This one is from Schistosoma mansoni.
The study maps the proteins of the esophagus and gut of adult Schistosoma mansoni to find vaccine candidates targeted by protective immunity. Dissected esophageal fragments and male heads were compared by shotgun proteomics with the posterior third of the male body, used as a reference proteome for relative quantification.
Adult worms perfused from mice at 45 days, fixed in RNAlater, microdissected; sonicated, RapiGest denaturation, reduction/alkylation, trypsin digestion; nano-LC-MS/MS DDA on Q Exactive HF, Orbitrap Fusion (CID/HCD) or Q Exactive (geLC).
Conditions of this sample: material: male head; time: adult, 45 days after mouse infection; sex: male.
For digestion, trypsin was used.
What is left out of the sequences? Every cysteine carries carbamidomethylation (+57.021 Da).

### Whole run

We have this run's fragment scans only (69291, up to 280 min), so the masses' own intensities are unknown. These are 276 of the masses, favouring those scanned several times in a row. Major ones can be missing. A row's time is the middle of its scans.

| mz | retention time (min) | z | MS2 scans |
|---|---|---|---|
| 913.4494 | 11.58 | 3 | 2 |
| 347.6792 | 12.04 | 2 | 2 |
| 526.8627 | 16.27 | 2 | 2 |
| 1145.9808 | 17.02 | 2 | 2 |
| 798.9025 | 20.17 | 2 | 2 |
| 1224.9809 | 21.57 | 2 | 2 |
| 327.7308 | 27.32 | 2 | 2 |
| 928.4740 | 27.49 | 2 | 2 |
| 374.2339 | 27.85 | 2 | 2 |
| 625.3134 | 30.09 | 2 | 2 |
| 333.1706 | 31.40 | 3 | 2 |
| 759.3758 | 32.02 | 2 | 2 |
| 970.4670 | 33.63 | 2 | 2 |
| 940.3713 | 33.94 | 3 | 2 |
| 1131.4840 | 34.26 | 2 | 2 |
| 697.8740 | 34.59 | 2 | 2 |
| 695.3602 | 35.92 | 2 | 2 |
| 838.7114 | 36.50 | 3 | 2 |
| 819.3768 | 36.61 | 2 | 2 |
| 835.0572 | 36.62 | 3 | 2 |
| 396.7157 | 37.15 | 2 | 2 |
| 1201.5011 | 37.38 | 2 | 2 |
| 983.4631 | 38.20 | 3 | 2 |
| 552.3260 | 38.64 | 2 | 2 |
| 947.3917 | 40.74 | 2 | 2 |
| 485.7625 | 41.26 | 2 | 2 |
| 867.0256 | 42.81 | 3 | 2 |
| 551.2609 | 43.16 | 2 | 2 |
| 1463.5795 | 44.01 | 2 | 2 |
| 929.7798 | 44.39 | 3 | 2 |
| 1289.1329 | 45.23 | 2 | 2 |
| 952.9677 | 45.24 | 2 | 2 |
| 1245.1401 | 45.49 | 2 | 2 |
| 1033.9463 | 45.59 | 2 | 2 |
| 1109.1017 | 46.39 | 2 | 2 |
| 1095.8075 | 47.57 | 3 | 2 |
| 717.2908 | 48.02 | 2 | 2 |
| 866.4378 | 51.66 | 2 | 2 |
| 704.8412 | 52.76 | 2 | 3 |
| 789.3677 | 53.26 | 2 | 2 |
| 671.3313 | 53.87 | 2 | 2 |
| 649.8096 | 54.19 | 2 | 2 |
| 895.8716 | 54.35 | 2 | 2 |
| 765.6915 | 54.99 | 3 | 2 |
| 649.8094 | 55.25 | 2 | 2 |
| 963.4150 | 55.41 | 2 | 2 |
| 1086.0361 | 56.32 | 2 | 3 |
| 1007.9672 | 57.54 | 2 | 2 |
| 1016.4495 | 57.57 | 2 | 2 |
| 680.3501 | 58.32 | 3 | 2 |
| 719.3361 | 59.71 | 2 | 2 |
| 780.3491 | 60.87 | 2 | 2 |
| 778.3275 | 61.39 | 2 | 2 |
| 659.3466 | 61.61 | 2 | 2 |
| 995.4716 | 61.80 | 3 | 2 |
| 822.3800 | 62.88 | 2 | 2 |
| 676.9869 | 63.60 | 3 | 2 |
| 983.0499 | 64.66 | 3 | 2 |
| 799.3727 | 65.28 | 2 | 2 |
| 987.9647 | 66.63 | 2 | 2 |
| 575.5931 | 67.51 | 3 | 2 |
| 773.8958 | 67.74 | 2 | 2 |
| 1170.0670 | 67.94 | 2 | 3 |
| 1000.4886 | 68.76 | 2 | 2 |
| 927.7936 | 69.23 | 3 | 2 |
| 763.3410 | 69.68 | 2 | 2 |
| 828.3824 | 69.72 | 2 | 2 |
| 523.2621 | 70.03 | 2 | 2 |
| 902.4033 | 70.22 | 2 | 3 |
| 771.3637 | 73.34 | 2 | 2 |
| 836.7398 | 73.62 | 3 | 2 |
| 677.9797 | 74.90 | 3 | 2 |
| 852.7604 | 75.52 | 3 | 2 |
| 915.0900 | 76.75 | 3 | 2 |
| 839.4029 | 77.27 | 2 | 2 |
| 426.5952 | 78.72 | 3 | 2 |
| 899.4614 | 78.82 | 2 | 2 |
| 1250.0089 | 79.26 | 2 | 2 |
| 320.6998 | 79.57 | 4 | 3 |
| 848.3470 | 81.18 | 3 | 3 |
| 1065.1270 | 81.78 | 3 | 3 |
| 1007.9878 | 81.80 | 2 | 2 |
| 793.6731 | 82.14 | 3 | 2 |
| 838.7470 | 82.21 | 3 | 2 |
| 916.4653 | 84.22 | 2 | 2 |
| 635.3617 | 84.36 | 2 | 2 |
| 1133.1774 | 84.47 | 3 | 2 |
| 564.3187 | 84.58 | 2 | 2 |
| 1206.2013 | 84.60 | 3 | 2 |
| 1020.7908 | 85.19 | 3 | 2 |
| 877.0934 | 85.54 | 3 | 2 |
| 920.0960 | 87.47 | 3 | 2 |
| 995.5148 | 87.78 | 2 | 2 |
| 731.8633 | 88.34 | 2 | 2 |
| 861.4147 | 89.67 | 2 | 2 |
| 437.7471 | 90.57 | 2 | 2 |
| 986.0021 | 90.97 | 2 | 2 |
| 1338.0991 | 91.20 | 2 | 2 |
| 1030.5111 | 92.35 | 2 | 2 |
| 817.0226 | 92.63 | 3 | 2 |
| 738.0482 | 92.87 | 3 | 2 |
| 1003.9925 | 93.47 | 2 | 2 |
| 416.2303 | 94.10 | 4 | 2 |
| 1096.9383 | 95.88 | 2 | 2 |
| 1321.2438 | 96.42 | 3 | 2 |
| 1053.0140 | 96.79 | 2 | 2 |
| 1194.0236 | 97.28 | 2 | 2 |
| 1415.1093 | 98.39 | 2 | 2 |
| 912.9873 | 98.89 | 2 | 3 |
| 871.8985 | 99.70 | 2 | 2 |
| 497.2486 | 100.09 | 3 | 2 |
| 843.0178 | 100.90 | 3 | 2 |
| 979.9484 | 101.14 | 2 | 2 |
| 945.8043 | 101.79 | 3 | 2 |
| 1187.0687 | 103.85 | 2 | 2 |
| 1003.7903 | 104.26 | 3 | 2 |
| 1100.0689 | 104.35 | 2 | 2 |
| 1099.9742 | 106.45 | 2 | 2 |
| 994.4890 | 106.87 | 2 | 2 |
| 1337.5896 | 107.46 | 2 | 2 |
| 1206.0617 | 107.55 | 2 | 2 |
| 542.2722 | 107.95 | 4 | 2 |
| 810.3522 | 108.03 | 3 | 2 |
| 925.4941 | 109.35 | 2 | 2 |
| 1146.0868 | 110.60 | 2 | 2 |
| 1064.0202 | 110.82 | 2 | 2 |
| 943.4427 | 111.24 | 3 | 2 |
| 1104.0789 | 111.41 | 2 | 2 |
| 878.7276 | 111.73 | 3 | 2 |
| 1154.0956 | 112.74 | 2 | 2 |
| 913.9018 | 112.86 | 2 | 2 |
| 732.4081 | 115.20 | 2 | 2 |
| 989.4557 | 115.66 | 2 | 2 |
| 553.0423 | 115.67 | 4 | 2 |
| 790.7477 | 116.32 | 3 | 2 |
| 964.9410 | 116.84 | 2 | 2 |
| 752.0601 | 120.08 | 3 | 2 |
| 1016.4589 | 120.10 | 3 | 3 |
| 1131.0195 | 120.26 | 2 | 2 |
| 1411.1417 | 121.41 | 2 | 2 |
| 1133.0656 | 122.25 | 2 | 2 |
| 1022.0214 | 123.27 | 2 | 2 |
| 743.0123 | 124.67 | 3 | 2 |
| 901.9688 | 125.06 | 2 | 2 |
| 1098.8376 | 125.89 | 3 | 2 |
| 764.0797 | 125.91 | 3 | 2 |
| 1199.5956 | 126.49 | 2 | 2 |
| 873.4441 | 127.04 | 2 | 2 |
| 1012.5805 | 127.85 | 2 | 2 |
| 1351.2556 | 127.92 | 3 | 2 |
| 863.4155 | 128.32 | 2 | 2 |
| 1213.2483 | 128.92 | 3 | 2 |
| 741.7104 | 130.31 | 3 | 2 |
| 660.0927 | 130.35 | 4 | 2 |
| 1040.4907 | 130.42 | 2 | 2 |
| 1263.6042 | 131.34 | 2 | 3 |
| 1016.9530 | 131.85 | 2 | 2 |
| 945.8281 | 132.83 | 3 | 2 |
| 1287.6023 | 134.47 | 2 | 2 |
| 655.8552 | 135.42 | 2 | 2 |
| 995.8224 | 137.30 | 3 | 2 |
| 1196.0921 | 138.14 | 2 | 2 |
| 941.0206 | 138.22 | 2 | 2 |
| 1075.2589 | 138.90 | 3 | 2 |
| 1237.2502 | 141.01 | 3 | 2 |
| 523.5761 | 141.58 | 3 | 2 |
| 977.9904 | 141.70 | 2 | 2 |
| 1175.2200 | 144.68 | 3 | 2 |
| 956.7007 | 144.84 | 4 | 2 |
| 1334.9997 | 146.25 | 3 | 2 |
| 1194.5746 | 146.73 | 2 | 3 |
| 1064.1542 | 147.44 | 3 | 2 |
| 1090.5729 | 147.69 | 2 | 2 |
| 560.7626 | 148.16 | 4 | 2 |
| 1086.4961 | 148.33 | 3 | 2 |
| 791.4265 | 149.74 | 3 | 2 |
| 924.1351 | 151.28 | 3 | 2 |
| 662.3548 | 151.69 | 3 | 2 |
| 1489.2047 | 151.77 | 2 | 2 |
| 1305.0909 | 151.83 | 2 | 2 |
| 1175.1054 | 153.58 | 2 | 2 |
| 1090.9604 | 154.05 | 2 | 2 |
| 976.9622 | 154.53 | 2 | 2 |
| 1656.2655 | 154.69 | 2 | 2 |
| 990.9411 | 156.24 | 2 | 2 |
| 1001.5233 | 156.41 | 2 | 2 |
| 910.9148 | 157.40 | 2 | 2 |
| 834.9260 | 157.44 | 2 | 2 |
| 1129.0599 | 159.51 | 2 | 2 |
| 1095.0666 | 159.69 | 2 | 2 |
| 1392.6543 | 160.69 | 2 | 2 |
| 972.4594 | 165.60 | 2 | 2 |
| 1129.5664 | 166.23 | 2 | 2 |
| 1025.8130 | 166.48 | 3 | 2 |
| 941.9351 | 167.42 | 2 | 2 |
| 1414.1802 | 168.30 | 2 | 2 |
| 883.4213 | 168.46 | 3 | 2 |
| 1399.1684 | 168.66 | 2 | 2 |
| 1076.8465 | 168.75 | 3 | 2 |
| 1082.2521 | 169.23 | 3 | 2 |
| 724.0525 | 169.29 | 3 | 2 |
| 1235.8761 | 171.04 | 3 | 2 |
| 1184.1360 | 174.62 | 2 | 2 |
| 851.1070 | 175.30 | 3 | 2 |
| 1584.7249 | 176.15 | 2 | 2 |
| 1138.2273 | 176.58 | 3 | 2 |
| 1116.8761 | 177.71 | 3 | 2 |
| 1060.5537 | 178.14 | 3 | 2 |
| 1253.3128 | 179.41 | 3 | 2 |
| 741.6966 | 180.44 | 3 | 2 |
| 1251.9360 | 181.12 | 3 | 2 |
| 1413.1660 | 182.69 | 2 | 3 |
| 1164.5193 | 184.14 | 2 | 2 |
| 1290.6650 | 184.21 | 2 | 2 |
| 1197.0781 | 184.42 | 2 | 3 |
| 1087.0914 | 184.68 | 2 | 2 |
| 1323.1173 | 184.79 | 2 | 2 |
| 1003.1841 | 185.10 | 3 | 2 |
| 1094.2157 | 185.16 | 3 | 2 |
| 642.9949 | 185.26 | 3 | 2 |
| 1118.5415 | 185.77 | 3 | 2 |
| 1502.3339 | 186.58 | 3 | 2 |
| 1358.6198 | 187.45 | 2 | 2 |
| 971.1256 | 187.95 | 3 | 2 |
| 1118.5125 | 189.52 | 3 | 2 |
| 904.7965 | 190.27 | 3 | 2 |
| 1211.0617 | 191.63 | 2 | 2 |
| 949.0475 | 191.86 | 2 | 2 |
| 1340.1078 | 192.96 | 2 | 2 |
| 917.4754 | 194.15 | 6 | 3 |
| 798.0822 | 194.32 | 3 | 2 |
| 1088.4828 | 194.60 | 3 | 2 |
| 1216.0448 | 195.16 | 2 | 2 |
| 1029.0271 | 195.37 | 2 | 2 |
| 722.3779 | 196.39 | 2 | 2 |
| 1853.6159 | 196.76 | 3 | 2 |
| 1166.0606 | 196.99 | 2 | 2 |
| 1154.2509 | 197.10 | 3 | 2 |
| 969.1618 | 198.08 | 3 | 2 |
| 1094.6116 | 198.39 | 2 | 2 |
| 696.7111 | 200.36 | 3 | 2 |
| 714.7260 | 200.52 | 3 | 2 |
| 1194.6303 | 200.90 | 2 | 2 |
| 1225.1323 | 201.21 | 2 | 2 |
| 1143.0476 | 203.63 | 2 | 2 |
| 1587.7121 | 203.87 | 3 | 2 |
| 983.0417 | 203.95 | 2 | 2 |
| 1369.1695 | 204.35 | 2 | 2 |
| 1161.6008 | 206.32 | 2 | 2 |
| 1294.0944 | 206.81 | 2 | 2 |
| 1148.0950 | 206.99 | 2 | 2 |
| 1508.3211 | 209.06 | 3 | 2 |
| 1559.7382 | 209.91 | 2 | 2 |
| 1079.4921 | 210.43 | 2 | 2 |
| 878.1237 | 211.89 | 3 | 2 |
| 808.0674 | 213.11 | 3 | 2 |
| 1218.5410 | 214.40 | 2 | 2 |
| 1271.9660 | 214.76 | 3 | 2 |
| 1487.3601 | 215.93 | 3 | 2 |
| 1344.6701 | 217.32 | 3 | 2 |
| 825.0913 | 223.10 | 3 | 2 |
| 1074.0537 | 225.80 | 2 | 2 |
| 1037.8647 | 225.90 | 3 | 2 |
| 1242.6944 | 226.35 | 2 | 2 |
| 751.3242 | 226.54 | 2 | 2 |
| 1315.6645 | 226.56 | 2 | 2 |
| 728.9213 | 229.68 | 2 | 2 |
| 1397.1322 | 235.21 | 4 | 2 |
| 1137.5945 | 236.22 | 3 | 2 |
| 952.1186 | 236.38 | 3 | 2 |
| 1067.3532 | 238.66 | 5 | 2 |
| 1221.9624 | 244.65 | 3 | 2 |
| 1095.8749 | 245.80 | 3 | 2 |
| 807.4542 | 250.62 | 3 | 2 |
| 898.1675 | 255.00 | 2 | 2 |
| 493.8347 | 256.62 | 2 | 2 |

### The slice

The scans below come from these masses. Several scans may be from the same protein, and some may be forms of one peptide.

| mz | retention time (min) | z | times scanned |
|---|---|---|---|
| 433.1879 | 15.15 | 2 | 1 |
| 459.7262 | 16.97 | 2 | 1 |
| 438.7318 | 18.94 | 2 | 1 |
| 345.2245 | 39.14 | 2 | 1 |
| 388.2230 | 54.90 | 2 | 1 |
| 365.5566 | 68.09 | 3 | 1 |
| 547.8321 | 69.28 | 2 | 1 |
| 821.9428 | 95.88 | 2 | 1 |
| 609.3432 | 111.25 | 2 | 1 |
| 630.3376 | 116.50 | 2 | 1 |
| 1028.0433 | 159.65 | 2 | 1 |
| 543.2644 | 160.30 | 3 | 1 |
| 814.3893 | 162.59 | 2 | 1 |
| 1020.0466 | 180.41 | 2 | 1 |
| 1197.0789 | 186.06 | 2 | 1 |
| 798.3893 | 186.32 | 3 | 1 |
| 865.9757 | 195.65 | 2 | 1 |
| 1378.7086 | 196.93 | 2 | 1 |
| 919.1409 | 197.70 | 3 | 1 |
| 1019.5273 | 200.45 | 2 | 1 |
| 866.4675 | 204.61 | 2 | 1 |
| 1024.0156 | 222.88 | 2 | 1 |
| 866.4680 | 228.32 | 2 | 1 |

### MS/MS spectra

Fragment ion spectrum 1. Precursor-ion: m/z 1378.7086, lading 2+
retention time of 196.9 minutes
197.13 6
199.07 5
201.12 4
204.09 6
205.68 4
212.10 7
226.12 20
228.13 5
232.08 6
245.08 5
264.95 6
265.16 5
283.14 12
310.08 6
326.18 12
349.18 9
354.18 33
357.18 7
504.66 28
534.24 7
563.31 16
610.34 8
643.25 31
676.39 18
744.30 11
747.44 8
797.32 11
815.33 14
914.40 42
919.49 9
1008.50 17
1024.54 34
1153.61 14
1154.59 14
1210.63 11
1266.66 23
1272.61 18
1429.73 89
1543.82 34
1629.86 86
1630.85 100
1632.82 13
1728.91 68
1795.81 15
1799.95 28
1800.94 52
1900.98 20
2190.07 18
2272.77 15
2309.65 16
Interpretation: IVPGAGACETAVSIYLENYALTLSSR via the M+1 peak
Certainty: 90%
Alternatives: none found
Source protein: T-complex protein 1 subunit alpha (TCP-1A, Q94757)
Matched peaks: y14 13C at 1630.85, y12 at 1429.73, y14 at 1629.86, y15 at 1728.91, y16 13C at 1800.94, y9 at 1024.54, int(PGAGA) at 354.18, y16 at 1799.95, y11 at 1266.66, y17 at 1900.98, int(PGA) at 226.12, y19 at 2190.07, y6 at 676.39, y5 at 563.31, int(PGAG) at 283.14, y3 at 349.18, y7 at 747.44, int(LEN) at 357.18, int(SI) at 201.12

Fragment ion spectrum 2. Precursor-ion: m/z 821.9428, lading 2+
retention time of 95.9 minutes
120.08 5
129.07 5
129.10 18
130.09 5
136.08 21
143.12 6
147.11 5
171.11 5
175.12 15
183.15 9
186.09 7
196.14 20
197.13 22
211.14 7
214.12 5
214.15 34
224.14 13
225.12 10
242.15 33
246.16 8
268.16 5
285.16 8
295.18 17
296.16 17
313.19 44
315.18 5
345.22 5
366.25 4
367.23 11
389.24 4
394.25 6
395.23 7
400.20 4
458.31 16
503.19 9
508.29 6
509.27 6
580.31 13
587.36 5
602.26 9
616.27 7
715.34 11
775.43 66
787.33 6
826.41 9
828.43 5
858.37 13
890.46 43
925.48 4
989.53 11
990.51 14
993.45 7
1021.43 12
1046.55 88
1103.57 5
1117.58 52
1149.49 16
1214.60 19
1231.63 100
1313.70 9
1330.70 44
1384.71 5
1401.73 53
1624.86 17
Interpretation: QLAVNAGVDSTELVAR
Certainty: 99%
Alternatives: none found
Source protein: T-complex protein 1 subunit alpha (TCP-1A, Q94757)
Matched peaks: y12 at 1231.63, y10 at 1046.55, y7 at 775.43, y14 at 1401.73, y11 at 1117.58, y13 at 1330.70, b3 at 313.19, y8 at 890.46, a2 at 214.15, b2 at 242.15, y12-NH3 at 1214.60, b3-H2O at 295.18, b3-NH3 at 296.16, y4 at 458.31, y1 at 175.12, b2-H2O at 224.14, b6-NH3 at 580.31, y9 at 989.53, b2-NH3 at 225.12, int(AVN) at 285.16, y2 at 246.16, b4-NH3 at 395.23, int(NA) at 186.09, b4-H2O at 394.25, b5-NH3 at 509.27, int(AV-CO) at 143.12, b5-H2O at 508.29, y3 at 345.22, int(AV) at 171.11, y14-NH3 at 1384.71, y5 at 587.36, int(AG) at 129.07
Further peaks fit a co-eluting peptide: YKQDHDAYQPLLSDYHVLEK/3 at m/z 821.40, with y1 at 147.11, y3 at 389.24, b6 at 787.33, b8 at 1021.43, y9 at 1103.57, b9 at 1149.49

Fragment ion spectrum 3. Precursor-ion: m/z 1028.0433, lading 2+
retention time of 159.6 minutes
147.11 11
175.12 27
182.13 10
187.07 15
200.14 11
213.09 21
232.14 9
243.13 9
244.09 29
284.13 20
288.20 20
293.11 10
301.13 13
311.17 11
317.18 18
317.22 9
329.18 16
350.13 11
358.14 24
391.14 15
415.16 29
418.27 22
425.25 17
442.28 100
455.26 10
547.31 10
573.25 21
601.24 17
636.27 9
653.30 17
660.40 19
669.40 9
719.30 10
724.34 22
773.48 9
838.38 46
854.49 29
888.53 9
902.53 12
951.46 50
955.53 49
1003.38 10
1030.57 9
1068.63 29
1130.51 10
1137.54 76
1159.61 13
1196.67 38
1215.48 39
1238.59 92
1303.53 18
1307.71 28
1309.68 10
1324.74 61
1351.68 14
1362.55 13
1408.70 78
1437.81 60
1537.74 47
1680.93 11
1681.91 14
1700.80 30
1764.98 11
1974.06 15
Interpretation: QVM(ox)GWIQQLTGQNIPLGR
Certainty: 99%
Alternatives: none found
Source protein: Calponin (A0A3Q0KL35)
Matched peaks: y4 at 442.28, y12 at 1324.74, y13 at 1437.81, y9 at 955.53, y11 at 1196.67, y10 at 1068.63, b4-NH3 at 415.16, y8 at 854.49, y12-NH3 at 1307.71, y1 at 175.12, b3-NH3 at 358.14, b5-NH3 at 601.24, y4-NH3 at 425.25, int(M(ox)GW) at 391.14, b3-CH4SO at 311.17, y15 at 1680.93, a2 at 200.14, y6 at 669.40, y2 at 232.14
Further peaks fit a co-eluting peptide: GEGLYEGLTWLNANYNSR/2 at m/z 1028.99, with b2 at 187.07, b3 at 244.09, y5 at 653.30, y6 at 724.34, y7 at 838.38, y8 at 951.46, y9 at 1137.54, y10 at 1238.59, y11 at 1351.68, y12 at 1408.70, y13 at 1537.74, y14 at 1700.80

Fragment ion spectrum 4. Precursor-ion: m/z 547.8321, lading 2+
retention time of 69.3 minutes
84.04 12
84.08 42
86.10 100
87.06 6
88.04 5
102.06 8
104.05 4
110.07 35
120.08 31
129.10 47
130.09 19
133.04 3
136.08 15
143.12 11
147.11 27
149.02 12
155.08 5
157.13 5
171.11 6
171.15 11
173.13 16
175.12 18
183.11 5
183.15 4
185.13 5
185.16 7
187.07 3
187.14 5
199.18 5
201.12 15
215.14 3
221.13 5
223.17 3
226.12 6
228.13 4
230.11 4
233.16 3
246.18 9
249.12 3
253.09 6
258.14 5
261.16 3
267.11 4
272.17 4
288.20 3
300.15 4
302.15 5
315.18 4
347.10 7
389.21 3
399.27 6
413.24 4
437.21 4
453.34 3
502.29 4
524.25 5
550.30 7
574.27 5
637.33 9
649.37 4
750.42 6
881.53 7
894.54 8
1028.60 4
Interpretation: SLHDALLVVK
Certainty: 99%
Alternatives: none found
Source protein: T-complex protein 1 subunit alpha (TCP-1A, Q94757)
Matched peaks: immonium L/I at 86.10, y1-H2O at 129.10, immonium K-NH3 at 84.08, immonium H at 110.07, y1 at 147.11, y1-NH3 at 130.09, a2 at 173.13, b2 at 201.12, y2 at 246.18, b6 at 637.33, y8 at 894.54, b7 at 750.42, b2-H2O at 183.11, b5 at 524.25, immonium D at 88.04, int(DAL) at 300.15, int(LHDA) at 437.21, int(DALL) at 413.24

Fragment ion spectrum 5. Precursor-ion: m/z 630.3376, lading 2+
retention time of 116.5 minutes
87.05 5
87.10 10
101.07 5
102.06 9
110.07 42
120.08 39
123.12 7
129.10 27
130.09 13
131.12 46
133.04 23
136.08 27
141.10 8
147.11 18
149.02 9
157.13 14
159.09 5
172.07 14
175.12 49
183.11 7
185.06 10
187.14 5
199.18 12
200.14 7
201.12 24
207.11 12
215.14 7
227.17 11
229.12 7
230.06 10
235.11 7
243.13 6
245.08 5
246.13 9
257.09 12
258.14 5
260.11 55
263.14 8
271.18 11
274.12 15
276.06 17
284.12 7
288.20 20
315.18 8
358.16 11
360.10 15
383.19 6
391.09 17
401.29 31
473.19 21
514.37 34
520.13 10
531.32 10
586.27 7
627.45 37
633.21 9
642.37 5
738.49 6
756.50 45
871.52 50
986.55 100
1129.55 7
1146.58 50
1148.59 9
Interpretation: ICDDELIILR
Certainty: 99%
Alternatives: none found
Source protein: T-complex protein 1 subunit alpha (TCP-1A, Q94757)
Matched peaks: y8 at 986.55, y7 at 871.52, y9 at 1146.58, y1 at 175.12, y6 at 756.50, y5 at 627.45, y4 at 514.37, y3 at 401.29, immonium C(cam) at 133.04, int(DDEL) at 473.19, y2 at 288.20, int(CD) at 276.06, int(CDD) at 391.09, b2 at 274.12, int(DDE) at 360.10, int(LI-CO) at 199.18, int(DEL) at 358.16, int(LI) at 227.17, y2-NH3 at 271.18, int(CDDE) at 520.13, b5 at 633.21, immonium E at 102.06, a2 at 246.13, int(EL-CO) at 215.14, y9-NH3 at 1129.55, int(EL) at 243.13, y6-H2O at 738.49, int(DE) at 245.08

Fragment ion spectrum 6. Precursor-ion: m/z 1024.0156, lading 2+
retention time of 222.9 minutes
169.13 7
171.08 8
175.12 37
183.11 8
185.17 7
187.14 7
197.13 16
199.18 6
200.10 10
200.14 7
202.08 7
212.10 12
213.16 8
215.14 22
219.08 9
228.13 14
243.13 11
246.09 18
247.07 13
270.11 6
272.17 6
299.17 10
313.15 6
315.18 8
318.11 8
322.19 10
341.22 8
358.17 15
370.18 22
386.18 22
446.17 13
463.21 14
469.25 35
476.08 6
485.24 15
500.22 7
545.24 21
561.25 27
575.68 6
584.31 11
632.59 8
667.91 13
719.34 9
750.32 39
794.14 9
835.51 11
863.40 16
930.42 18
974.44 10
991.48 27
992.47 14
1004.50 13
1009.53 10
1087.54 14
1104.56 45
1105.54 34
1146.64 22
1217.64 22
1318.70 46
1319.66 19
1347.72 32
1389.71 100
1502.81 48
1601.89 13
Interpretation: N(deam)MAQVLATLLQLGTECQR
Certainty: 98%
Alternatives: none found
Source protein: Calponin (A0A3Q0KL35)
Matched peaks: y12 at 1389.71, y13 at 1502.81, y11 at 1318.70, y9 at 1104.56, y6 at 750.32, y1 at 175.12, y8 at 991.48, y10 at 1217.64, int(TL) at 215.14, b5 at 545.24, y7 at 863.40, int(TL-H2O) at 197.13, y9-NH3 at 1087.54, int(QV) at 228.13, y3 at 463.21, y14 at 1601.89, b2 at 247.07, b4 at 446.17, int(AQ) at 200.10, int(AQV) at 299.17, y8-NH3 at 974.44, a2 at 219.08, int(QVL) at 341.22, b3 at 318.11, int(VL) at 213.16, int(QV-CO) at 200.14, int(VL-CO) at 185.17, int(TL-CO) at 187.14

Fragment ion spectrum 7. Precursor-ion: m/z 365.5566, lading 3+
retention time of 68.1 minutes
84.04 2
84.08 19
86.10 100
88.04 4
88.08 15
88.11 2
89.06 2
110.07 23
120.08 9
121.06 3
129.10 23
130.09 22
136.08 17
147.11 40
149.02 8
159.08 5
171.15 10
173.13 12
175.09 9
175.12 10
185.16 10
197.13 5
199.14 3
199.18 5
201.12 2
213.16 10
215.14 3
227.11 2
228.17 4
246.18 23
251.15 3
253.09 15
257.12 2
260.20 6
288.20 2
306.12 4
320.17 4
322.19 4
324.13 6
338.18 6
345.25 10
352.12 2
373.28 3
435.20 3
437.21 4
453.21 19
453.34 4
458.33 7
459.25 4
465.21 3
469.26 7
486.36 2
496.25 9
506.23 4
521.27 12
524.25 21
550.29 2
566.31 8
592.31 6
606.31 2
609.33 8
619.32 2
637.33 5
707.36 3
The same neutral mass as scan 4, in a different charge state. Recurring here: that scan's b2, b5, b6, y1 and y2.
Interpretation: SLHDALLVVK
Certainty: 99%
Alternatives: none found
Source protein: T-complex protein 1 subunit alpha (TCP-1A, Q94757)
Matched peaks: immonium L/I at 86.10, y1 at 147.11, y1-H2O at 129.10, immonium H at 110.07, y2 at 246.18, y1-NH3 at 130.09, b5 at 524.25, immonium K-NH3 at 84.08, b4 at 453.21, int(HD) at 253.09, y3(2+) at 173.13, int(VV-CO) at 171.15, y3 at 345.25, int(LV) at 213.16, int(LV-CO) at 185.16, a5 at 496.25, a6 at 609.33, y4 at 458.33, int(HDA) at 324.13, b3 at 338.18, b6 at 637.33, b3-H2O at 320.17, b5-H2O at 506.23, immonium D at 88.04, y2-H2O at 228.17, int(LHDA) at 437.21, int(VV) at 199.14, int(LH) at 251.15, b4-H2O at 435.20, b2 at 201.12, b6-H2O at 619.32, b4(2+) at 227.11

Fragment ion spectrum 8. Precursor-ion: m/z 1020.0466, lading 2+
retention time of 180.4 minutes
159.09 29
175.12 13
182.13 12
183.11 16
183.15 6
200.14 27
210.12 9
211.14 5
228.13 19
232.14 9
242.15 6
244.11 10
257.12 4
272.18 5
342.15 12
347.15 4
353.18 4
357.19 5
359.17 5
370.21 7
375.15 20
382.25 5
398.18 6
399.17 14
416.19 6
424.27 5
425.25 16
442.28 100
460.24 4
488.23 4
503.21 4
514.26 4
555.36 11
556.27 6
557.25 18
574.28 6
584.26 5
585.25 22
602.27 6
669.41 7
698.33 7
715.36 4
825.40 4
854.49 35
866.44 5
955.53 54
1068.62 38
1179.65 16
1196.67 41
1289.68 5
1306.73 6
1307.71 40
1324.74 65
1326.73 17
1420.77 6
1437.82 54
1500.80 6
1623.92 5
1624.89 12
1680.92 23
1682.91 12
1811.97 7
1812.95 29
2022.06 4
Against scan 3, the neutral mass is about 15.99 Da lighter. Shared peaks include that scan's y6, y8, y9, y10, y11, y12, y13 and y15.
Interpretation: QVMGWIQQLTGQNIPLGR
Certainty: 99%
Alternatives: none found
Source protein: Calponin (A0A3Q0KL35)
Matched peaks: y4 at 442.28, y12 at 1324.74, y13 at 1437.82, y9 at 955.53, y11 at 1196.67, y12-NH3 at 1307.71, y10 at 1068.62, y8 at 854.49, immonium W at 159.09, a2 at 200.14, y15 at 1680.92, b5-NH3 at 585.25, int(MGW) at 375.15, b2 at 228.13, y4-NH3 at 425.25, y11-NH3 at 1179.65, b4-NH3 at 399.17, y1 at 175.12, b3-NH3 at 342.15, y5 at 555.36, int(GW) at 244.11, y2 at 232.14, b2-H2O at 210.12, y6 at 669.41, int(IQQ) at 370.21, b6-NH3 at 698.33, y16 at 1811.97, y13-NH3 at 1420.77, a5 at 574.28, int(IP-CO) at 183.15, b4 at 416.19, int(IQ) at 242.15, b4-H2O at 398.18, b5 at 602.27, y12-H2O at 1306.73, int(IP) at 211.14, int(GWI) at 357.19, b5-H2O at 584.26, b3 at 359.17, y14 at 1623.92, y4-H2O at 424.27, int(QQ) at 257.12, b7-H2O at 825.40, b6 at 715.36, int(MGWI) at 488.23

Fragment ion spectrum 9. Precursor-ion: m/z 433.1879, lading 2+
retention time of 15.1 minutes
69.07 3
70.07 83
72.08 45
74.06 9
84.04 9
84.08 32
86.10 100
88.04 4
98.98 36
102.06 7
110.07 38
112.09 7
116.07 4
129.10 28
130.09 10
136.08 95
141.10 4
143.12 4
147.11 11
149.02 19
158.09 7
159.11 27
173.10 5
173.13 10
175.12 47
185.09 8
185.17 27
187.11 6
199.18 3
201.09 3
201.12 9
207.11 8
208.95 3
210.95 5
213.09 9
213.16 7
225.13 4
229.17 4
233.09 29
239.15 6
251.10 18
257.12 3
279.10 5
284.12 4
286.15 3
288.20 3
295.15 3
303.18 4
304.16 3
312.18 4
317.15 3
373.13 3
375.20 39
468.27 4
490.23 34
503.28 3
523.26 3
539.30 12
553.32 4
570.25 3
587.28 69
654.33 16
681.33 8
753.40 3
Interpretation: YDPDAER
Certainty: 99%
Alternatives: none found
Source protein: Calponin (A0A3Q0KL35)
Matched peaks: immonium Y at 136.08, immonium P at 70.07, y5 at 587.28, y1 at 175.12, y3 at 375.20, y4 at 490.23, a2 at 251.10, immonium E-H2O at 84.04, y1-NH3 at 158.09, immonium E at 102.06, immonium R-NH3 at 112.09, b2 at 279.10, immonium D at 88.04, int(PDA) at 284.12, y2-H2O at 286.15, y5-NH3 at 570.25, y2 at 304.16
Further peaks fit a co-eluting peptide: IVDAGVHR/2 at m/z 433.75, with b2 at 213.16, y2 at 312.18, y4 at 468.27, y5 at 539.30, y6 at 654.33, y7 at 753.40

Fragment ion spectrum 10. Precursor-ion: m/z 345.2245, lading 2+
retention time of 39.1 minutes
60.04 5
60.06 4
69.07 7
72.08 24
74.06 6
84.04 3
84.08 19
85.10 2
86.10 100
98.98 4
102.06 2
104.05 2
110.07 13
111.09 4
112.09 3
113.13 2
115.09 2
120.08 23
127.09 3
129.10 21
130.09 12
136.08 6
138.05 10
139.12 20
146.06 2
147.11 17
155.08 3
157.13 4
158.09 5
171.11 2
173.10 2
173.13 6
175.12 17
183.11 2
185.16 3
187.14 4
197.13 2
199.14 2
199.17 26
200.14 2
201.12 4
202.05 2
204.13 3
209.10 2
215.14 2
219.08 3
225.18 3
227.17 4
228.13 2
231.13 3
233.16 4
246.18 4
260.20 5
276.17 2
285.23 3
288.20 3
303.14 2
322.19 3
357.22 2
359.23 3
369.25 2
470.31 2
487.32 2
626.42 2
Interpretation: no reliable match

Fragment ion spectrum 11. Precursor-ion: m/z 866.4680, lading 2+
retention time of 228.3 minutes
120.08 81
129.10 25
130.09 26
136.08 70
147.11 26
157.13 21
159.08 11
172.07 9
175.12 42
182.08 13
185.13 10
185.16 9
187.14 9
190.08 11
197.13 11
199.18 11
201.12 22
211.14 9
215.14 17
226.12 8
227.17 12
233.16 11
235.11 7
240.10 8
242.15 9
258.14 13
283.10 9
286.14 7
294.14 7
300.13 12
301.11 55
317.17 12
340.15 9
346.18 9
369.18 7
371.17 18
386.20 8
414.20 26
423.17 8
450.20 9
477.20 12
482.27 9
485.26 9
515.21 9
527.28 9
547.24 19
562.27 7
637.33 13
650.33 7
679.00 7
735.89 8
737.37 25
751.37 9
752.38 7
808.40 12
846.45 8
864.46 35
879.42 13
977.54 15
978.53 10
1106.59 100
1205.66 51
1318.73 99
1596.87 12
Interpretation: N(deam)GQILVELINAVYER
Certainty: 80%
Alternatives: NGQ(deam)ILVELINAVYER [20%]
Localization is not certain.
Source protein: Calponin (A0A3Q0KL35)
Matched peaks (top candidate): y9 at 1106.59, y11 at 1318.73, immonium Y at 136.08, b3 at 301.11, y10 at 1205.66, y1 at 175.12, y7 at 864.46, b4 at 414.20, b7-H2O at 737.37, y8 at 977.54, y5 at 637.33, int(IL) at 227.17, int(IL-CO) at 199.18, int(QI) at 242.15, y3-NH3 at 450.20, b3-H2O at 283.10, b5 at 527.28, y6 at 751.37, a4 at 386.20, y7-H2O at 846.45

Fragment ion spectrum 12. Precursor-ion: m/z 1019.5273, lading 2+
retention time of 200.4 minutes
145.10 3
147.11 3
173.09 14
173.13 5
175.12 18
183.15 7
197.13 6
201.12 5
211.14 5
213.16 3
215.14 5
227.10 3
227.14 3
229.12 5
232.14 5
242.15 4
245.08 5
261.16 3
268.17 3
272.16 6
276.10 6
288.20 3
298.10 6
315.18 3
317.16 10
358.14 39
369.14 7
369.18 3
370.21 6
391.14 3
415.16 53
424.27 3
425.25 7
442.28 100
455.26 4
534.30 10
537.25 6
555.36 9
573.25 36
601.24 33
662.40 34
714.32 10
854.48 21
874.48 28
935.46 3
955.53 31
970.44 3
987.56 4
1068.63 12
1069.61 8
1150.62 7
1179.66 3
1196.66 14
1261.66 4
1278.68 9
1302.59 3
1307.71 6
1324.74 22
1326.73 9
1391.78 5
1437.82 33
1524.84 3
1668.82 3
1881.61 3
Against scan 3, the neutral mass is about 17.03 Da lighter. Shared peaks include scan 3's y2, y4, y8, y9, y10, y11, y12 and y13.
Interpretation: (pyro)-QVM(ox)GWIQQLTGQNIPLGR
Certainty: 99%
Alternatives: none found
Source protein: Calponin (A0A3Q0KL35)
Matched peaks: y4 at 442.28, b4 at 415.16, b3 at 358.14, a5 at 573.25, y13 at 1437.82, b5 at 601.24, y9 at 955.53, y12 at 1324.74, y8 at 854.48, y1 at 175.12, y11 at 1196.66, y10 at 1068.63, b6 at 714.32, y5 at 555.36, y4-NH3 at 425.25, int(IP-CO) at 183.15, int(IQQ) at 370.21, int(LTG) at 272.16, int(LT-H2O) at 197.13, b5-CH4SO at 537.25, y12-NH3 at 1307.71, y2 at 232.14, int(IP) at 211.14, int(LT) at 215.14, int(IQ) at 242.15, b8 at 970.44, int(PLG) at 268.17, y4-H2O at 424.27, y11-NH3 at 1179.66, int(M(ox)GW) at 391.14

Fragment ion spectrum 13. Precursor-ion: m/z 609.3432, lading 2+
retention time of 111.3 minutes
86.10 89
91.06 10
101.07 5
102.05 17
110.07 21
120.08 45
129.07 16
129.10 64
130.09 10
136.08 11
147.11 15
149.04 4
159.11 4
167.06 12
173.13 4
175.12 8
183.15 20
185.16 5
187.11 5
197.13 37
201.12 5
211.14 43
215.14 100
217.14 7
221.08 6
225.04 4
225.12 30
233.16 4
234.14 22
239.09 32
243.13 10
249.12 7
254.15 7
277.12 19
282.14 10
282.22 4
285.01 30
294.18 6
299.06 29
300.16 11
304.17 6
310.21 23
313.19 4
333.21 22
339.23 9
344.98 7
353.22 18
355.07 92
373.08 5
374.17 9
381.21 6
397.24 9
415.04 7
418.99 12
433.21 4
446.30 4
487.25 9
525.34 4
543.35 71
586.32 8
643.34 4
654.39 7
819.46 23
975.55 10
Interpretation: EIGVFEPLVSK
Certainty: 99%
Alternatives: none found
Source protein: T-complex protein 1 subunit alpha (TCP-1A, Q94757)
Matched peaks: a2 at 215.14, immonium L/I at 86.10, y5 at 543.35, y1-H2O at 129.10, immonium F at 120.08, int(PL) at 211.14, b2-H2O at 225.12, y7 at 819.46, int(PLV) at 310.21, y3 at 333.21, y2 at 234.14, int(PL-CO) at 183.15, int(FE) at 277.12, a1 at 102.05, y1 at 147.11, b3 at 300.16, b2 at 243.13, b3-H2O at 282.14, y9 at 975.55, y1-NH3 at 130.09, int(FEPL) at 487.25, int(PLVS) at 397.24, int(FEP) at 374.17, y6-H2O at 654.39, int(FE-CO) at 249.12, b4-H2O at 381.21, int(GVF) at 304.17, int(VS) at 187.11, int(GVFE) at 433.21, y5-H2O at 525.34, int(VS-CO) at 159.11, y4 at 446.30

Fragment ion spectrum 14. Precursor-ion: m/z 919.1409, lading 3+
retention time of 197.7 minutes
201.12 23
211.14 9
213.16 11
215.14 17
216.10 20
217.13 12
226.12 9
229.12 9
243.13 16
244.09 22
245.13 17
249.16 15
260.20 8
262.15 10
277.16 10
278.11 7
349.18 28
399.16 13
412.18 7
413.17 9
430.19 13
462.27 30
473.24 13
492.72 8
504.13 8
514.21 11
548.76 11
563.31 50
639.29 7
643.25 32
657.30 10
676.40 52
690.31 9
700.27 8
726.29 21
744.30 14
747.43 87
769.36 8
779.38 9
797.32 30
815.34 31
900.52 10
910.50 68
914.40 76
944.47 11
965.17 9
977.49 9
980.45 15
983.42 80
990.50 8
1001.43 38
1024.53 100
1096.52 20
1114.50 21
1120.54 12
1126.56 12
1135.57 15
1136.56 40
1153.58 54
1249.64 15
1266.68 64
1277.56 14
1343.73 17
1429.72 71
Interpretation: IVPGAGACETAVSIYLENYALTLSSR
Certainty: 99%
Alternatives: none found
Source protein: T-complex protein 1 subunit alpha (TCP-1A, Q94757)
Matched peaks: y9 at 1024.53, y7 at 747.43, y12 at 1429.72, y8 at 910.50, y11 at 1266.68, y10 at 1153.58, y6 at 676.40, y5 at 563.31, y10-NH3 at 1136.56, y4 at 462.27, y3 at 349.18, int(SI) at 201.12, int(EN) at 244.09, int(EN-CO) at 216.10, y2-NH3 at 245.13, int(LT) at 215.14, int(LE) at 243.13, y10-H2O at 1135.57, y11-NH3 at 1249.64, int(IY-CO) at 249.16, b12 at 1126.56, int(PGAGAC) at 514.21, b2 at 213.16, int(IY) at 277.16, y2 at 262.15, int(PGA) at 226.12, int(NY) at 278.11

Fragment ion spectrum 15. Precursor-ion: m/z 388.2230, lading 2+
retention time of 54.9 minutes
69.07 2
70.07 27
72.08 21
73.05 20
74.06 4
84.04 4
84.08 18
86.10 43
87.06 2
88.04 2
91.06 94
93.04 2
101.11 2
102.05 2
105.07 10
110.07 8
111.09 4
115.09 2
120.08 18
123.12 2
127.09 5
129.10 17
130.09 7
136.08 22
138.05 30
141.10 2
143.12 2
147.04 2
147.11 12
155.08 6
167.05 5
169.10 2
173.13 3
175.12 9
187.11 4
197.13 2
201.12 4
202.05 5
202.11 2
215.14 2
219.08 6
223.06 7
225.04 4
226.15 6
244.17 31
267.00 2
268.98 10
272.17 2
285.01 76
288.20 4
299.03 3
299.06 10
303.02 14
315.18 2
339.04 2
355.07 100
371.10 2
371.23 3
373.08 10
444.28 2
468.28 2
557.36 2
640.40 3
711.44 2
Interpretation: AM(ox)LSIPK
Certainty: 98%
Alternatives: none found
Source protein: T-complex protein 1 subunit alpha (TCP-1A, Q94757)
Matched peaks: immonium L/I at 86.10, y2 at 244.17, immonium P at 70.07, immonium K-NH3 at 84.08, y1-H2O at 129.10, y1 at 147.11, y1-NH3 at 130.09, b2 at 219.08, y2-H2O at 226.15, b2-CH4SO at 155.08, y6-CH4SO at 640.40, b5-CH4SO at 468.28, immonium K at 101.11, y4 at 444.28, y5 at 557.36

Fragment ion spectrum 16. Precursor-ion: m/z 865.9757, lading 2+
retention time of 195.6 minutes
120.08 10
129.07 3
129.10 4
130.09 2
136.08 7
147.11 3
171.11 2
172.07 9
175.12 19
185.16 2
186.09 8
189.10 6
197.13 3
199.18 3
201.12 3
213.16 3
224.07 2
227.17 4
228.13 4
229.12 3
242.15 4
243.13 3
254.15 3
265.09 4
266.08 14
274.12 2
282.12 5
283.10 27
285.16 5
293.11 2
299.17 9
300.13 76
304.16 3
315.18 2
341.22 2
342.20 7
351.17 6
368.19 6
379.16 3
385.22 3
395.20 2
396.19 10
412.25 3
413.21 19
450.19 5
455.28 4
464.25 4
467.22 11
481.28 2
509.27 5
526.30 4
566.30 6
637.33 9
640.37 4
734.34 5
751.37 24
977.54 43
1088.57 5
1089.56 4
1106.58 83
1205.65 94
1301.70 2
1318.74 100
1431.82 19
Interpretation: NGQILVELINAVYER
Certainty: 99%
Alternatives: none found
Source protein: Calponin (A0A3Q0KL35)
Matched peaks: y11 at 1318.74, y10 at 1205.65, y9 at 1106.58, b3 at 300.13, y8 at 977.54, b3-NH3 at 283.10, y6 at 751.37, b4 at 413.21, y12 at 1431.82, y1 at 175.12, y3 at 467.22, b4-NH3 at 396.19, y5 at 637.33, b2 at 172.07, int(GQI) at 299.17, int(GQ) at 186.09, int(LVE) at 342.20, immonium Y at 136.08, y4 at 566.30, y9-H2O at 1088.57, int(NAV) at 285.16, b5-NH3 at 509.27, b3-H2O at 282.12, y6-NH3 at 734.34, int(ILVE) at 455.28, y9-NH3 at 1089.56, int(IL) at 227.17, b5 at 526.30, int(IN) at 228.13, int(QI) at 242.15, int(LV) at 213.16, int(GQIL) at 412.25, int(IL-CO) at 199.18, int(VE-CO) at 201.12, int(EL) at 243.13, a4 at 385.22, y2 at 304.16, int(VE) at 229.12, int(LV-CO) at 185.16, b4-H2O at 395.20, y11-NH3 at 1301.70, int(YE) at 293.11, int(LIN) at 341.22, int(AV) at 171.11

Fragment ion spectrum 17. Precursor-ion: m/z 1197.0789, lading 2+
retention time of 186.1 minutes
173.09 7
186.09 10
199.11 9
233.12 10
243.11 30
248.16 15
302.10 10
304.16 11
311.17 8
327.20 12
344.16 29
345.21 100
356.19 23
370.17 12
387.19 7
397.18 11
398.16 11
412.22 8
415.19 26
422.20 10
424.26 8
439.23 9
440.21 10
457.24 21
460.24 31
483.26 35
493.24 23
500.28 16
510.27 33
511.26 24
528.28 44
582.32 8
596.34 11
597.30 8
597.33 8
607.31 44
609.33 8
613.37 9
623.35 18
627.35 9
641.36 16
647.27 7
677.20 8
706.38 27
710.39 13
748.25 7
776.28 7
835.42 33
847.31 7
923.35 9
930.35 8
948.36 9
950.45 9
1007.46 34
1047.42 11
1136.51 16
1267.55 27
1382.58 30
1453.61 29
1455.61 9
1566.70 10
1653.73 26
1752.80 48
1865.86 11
Interpretation: ATGGQLIVSLADMEGDEVFDPTK
Certainty: 99%
Alternatives: none found
Source protein: T-complex protein 1 subunit alpha (TCP-1A, Q94757)
Matched peaks: y3 at 345.21, y16 at 1752.80, b6 at 528.28, y5 at 607.31, y9 at 1007.46, b6-H2O at 510.27, y7 at 835.42, y4 at 460.24, y12 at 1382.58, int(GGQ) at 243.11, y13 at 1453.61, int(TGGQ) at 344.16, y11 at 1267.55, y6 at 706.38, b5 at 415.19, y15 at 1653.73, int(GGQL) at 356.19, b7-H2O at 623.35, a6 at 500.28, b7 at 641.36, y10 at 1136.51, y2 at 248.16, y3-H2O at 327.20, b5-NH3 at 398.16, y17 at 1865.86, b5-H2O at 397.18, int(EGD) at 302.10, y14 at 1566.70, int(GQ) at 186.09, y8 at 950.45, int(PT) at 199.11, b2 at 173.09, int(SLAD) at 387.19

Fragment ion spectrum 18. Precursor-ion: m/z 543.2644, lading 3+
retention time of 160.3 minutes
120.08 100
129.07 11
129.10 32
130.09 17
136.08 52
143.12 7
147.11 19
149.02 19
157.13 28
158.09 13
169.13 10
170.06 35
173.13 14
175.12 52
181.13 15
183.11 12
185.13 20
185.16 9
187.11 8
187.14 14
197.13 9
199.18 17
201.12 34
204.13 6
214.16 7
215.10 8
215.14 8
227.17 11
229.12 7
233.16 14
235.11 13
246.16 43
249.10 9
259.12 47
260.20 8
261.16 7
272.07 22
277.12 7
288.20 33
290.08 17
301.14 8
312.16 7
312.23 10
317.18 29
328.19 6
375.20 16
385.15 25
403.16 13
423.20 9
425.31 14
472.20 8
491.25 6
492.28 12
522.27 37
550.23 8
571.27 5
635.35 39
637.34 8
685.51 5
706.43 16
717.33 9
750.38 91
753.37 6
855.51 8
Interpretation: ECLFQTVDLFEAR
Certainty: 99%
Alternatives: none found
Source protein: Calponin (A0A3Q0KL35)
Matched peaks: immonium F at 120.08, y6 at 750.38, y1 at 175.12, y2 at 246.16, y5 at 635.35, y4 at 522.27, b3-H2O at 385.15, b2-H2O at 272.07, b2 at 290.08, y3 at 375.20, y1-NH3 at 158.09, b3 at 403.16, b4 at 550.23, int(VDL) at 328.19

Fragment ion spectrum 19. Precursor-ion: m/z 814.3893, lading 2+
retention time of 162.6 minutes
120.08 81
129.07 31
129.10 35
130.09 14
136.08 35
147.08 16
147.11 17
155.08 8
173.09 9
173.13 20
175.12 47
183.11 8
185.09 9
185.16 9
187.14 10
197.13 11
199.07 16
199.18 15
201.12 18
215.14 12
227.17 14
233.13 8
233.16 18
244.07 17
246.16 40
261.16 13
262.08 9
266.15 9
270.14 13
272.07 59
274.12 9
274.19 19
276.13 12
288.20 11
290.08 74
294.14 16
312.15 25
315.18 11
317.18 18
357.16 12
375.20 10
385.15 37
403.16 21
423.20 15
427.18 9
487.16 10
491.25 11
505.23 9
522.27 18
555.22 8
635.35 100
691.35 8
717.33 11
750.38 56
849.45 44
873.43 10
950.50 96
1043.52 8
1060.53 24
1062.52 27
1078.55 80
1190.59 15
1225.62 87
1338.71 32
Same neutral mass as scan 18, at another charge, but 2 min later. The peaks in common include that scan's b2, b3, y1, y2, y3, y4, y5 and y6.
Interpretation: ECLFQTVDLFEAR
Certainty: 99%
Alternatives: none found
Source protein: Calponin (A0A3Q0KL35)
Matched peaks: y5 at 635.35, y8 at 950.50, y10 at 1225.62, immonium F at 120.08, y9 at 1078.55, b2 at 290.08, b2-H2O at 272.07, y6 at 750.38, y1 at 175.12, y7 at 849.45, y2 at 246.16, b3-H2O at 385.15, y11 at 1338.71, y9-H2O at 1060.53, b3 at 403.16, int(TV-CO) at 173.13, int(TV) at 201.12, y4 at 522.27, int(LF-CO) at 233.16, int(LF) at 261.16, int(FQ) at 276.13, y3 at 375.20, a2 at 262.08, int(CL) at 274.12, y4-NH3 at 505.23, int(TV-H2O) at 183.11

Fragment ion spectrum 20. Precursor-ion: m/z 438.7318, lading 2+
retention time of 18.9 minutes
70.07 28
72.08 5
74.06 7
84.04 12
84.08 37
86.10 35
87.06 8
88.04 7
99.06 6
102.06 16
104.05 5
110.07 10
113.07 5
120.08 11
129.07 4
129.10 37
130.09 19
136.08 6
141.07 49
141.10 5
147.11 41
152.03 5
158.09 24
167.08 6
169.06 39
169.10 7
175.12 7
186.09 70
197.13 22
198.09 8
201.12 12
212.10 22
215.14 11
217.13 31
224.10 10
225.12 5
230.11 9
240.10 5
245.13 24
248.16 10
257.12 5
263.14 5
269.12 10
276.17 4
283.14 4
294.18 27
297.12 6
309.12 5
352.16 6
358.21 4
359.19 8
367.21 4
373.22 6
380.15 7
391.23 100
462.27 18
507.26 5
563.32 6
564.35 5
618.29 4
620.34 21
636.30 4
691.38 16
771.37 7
Interpretation: ANAGTAPFK
Certainty: 99%
Alternatives: none found
Source protein: Calponin (A0A3Q0KL35)
Matched peaks: y3 at 391.23, b2 at 186.09, y1 at 147.11, b2-NH3 at 169.06, immonium K-NH3 at 84.08, y1-H2O at 129.10, int(PF-CO) at 217.13, immonium P at 70.07, y2 at 294.18, a2 at 158.09, int(PF) at 245.13, int(AGT-H2O) at 212.10, y6 at 620.34, y1-NH3 at 130.09, y4 at 462.27, y7 at 691.38, immonium F at 120.08, int(AGT) at 230.11, immonium N at 87.06, int(AP) at 169.10, immonium T at 74.06, y3-H2O at 373.22, y5 at 563.32, b4-NH3 at 297.12, b3-NH3 at 240.10, int(AP-CO) at 141.10, b3 at 257.12, int(AG) at 129.07, y2-H2O at 276.17

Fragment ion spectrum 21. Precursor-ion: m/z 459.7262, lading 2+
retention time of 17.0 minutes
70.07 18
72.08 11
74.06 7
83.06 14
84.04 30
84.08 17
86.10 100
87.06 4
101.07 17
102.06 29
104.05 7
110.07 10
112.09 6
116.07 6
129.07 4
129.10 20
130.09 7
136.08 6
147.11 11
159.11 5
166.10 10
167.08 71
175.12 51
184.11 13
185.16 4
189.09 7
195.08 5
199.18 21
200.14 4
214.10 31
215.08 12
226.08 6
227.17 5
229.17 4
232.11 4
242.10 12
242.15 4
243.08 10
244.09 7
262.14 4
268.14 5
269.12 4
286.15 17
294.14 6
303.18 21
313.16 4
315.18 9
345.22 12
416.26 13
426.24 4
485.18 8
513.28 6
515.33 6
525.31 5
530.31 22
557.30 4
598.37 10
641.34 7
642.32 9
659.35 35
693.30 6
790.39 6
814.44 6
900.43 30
Interpretation: QMENIQR
Certainty: 99%
Alternatives: none found
Source protein: Calponin (A0A3Q0KL35)
Matched peaks: immonium L/I at 86.10, y1 at 175.12, y5 at 659.35, immonium E-H2O at 84.04, immonium E at 102.06, y4 at 530.31, y2 at 303.18, y2-NH3 at 286.15, a1 at 101.07, y3 at 416.26, b2-H2O at 242.10, b2-NH3 at 243.08, y5-NH3 at 642.32, b4-H2O at 485.18, immonium M at 104.05, y5-H2O at 641.34, y4-NH3 at 513.28, immonium R-NH3 at 112.09, y6 at 790.39, a2 at 232.11, immonium N at 87.06

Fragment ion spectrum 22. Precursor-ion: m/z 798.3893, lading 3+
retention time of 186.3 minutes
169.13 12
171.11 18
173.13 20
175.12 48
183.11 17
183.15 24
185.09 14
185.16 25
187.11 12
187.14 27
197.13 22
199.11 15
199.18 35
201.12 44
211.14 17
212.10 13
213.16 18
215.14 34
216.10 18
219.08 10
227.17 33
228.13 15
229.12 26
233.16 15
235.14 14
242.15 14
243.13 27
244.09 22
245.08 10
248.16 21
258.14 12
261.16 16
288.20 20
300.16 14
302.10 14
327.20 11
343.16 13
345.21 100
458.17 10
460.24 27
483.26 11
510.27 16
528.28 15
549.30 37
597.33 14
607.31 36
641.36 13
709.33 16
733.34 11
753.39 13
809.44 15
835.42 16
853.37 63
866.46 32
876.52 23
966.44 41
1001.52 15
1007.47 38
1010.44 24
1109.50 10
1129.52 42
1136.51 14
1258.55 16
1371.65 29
Same neutral mass as scan 17, in a different charge state and at about the same time. Shared peaks include that scan's b7, y2, y3, y4, y5, y7, y9 and y10.
Interpretation: ATGGQLIVSLADMEGDEVFDPTK
Certainty: 90%
Alternatives: none found
Source protein: T-complex protein 1 subunit alpha (TCP-1A, Q94757)
Matched peaks: y3 at 345.21, y9 at 1007.47, y5 at 607.31, y4 at 460.24, y2 at 248.16, int(TGG) at 216.10, b6-H2O at 510.27, y7 at 835.42, b6 at 528.28, int(LAD) at 300.16, y10 at 1136.51, int(EGD) at 302.10, b7 at 641.36, b3-H2O at 212.10, y3-H2O at 327.20

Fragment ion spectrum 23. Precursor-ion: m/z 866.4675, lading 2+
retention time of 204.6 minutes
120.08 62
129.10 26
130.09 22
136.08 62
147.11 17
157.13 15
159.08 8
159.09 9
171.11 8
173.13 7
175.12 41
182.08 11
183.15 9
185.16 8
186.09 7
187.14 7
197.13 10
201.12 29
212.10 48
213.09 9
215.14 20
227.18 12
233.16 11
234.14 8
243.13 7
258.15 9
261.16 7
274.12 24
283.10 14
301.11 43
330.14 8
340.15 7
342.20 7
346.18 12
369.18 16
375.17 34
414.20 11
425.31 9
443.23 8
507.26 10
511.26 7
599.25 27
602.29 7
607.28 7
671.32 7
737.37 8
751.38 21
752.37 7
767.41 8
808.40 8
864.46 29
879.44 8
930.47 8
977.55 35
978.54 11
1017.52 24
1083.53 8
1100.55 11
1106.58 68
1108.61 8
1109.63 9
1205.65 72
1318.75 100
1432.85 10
Relative to scan 16, the neutral mass is about 0.98 Da heavier. The peaks in common include scan 16's y1, y6, y8, y9, y10 and y11. Shifted by that mass: scan 16's b3 to 301.11, b4 to 414.20.
Interpretation: N(deam)GQILVELINAVYER
Certainty: 95%
Alternatives: none found
Source protein: Calponin (A0A3Q0KL35)
Matched peaks: y11 at 1318.75, y10 at 1205.65, y9 at 1106.58, immonium Y at 136.08, b3 at 301.11, y1 at 175.12, y8 at 977.55, y7 at 864.46, y6 at 751.38, int(EL-CO) at 215.14, b3-H2O at 283.10, int(IL) at 227.18, b4 at 414.20, int(AV) at 171.11, int(LVE) at 342.20, int(EL) at 243.13, int(GQ) at 186.09

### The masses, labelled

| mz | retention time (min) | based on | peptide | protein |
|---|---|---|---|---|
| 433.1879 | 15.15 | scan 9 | YDPDAER | Calponin (A0A3Q0KL35) |
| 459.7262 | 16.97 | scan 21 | QMENIQR | Calponin (A0A3Q0KL35) |
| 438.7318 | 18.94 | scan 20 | ANAGTAPFK | Calponin (A0A3Q0KL35) |
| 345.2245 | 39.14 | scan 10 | no label | - |
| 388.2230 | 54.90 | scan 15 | AM(ox)LSIPK | TCP-1A |
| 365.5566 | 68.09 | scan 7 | SLHDALLVVK | TCP-1A |
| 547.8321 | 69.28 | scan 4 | SLHDALLVVK | TCP-1A |
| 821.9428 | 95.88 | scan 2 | QLAVNAGVDSTELVAR | TCP-1A |
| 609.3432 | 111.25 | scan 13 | EIGVFEPLVSK | TCP-1A |
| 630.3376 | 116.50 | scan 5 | ICDDELIILR | TCP-1A |
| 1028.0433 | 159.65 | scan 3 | QVM(ox)GWIQQLTGQNIPLGR | Calponin (A0A3Q0KL35) |
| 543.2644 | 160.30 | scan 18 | ECLFQTVDLFEAR | Calponin (A0A3Q0KL35) |
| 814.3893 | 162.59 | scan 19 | ECLFQTVDLFEAR | Calponin (A0A3Q0KL35) |
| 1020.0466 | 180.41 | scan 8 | QVMGWIQQLTGQNIPLGR | Calponin (A0A3Q0KL35) |
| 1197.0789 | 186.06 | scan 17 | ATGGQLIVSLADMEGDEVFDPTK | TCP-1A |
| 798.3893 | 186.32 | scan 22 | ATGGQLIVSLADMEGDEVFDPTK | TCP-1A |
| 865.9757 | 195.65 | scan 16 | NGQILVELINAVYER | Calponin (A0A3Q0KL35) |
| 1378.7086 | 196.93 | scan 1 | IVPGAGACETAVSIYLENYALTLSSR via the M+1 peak | TCP-1A |
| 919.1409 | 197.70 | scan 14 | IVPGAGACETAVSIYLENYALTLSSR | TCP-1A |
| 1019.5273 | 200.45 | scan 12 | (pyro)-QVM(ox)GWIQQLTGQNIPLGR | Calponin (A0A3Q0KL35) |
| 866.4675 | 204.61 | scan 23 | N(deam)GQILVELINAVYER | Calponin (A0A3Q0KL35) |
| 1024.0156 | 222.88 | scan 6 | N(deam)MAQVLATLLQLGTECQR | Calponin (A0A3Q0KL35) |
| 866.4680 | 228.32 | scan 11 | N(deam)GQILVELINAVYER (site uncertain) | Calponin (A0A3Q0KL35) |

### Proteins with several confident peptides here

- Scans 1, 2, 4, 5, 7, 13, 14, 15, 17 and 22: 7 peptides of T-complex protein 1 subunit alpha (TCP-1A, Q94757). These scans cover residues 319-341, 353-362, 388-397, 405-430, 441-463 and 497-507 of its 545 residues.
- Scans 3, 6, 8, 9, 11, 12, 16, 18, 19, 20, 21 and 23: 7 peptides of Calponin (A0A3Q0KL35). These scans cover residues 22-46, 55-69, 86-101 and 114-144 of its 361 residues.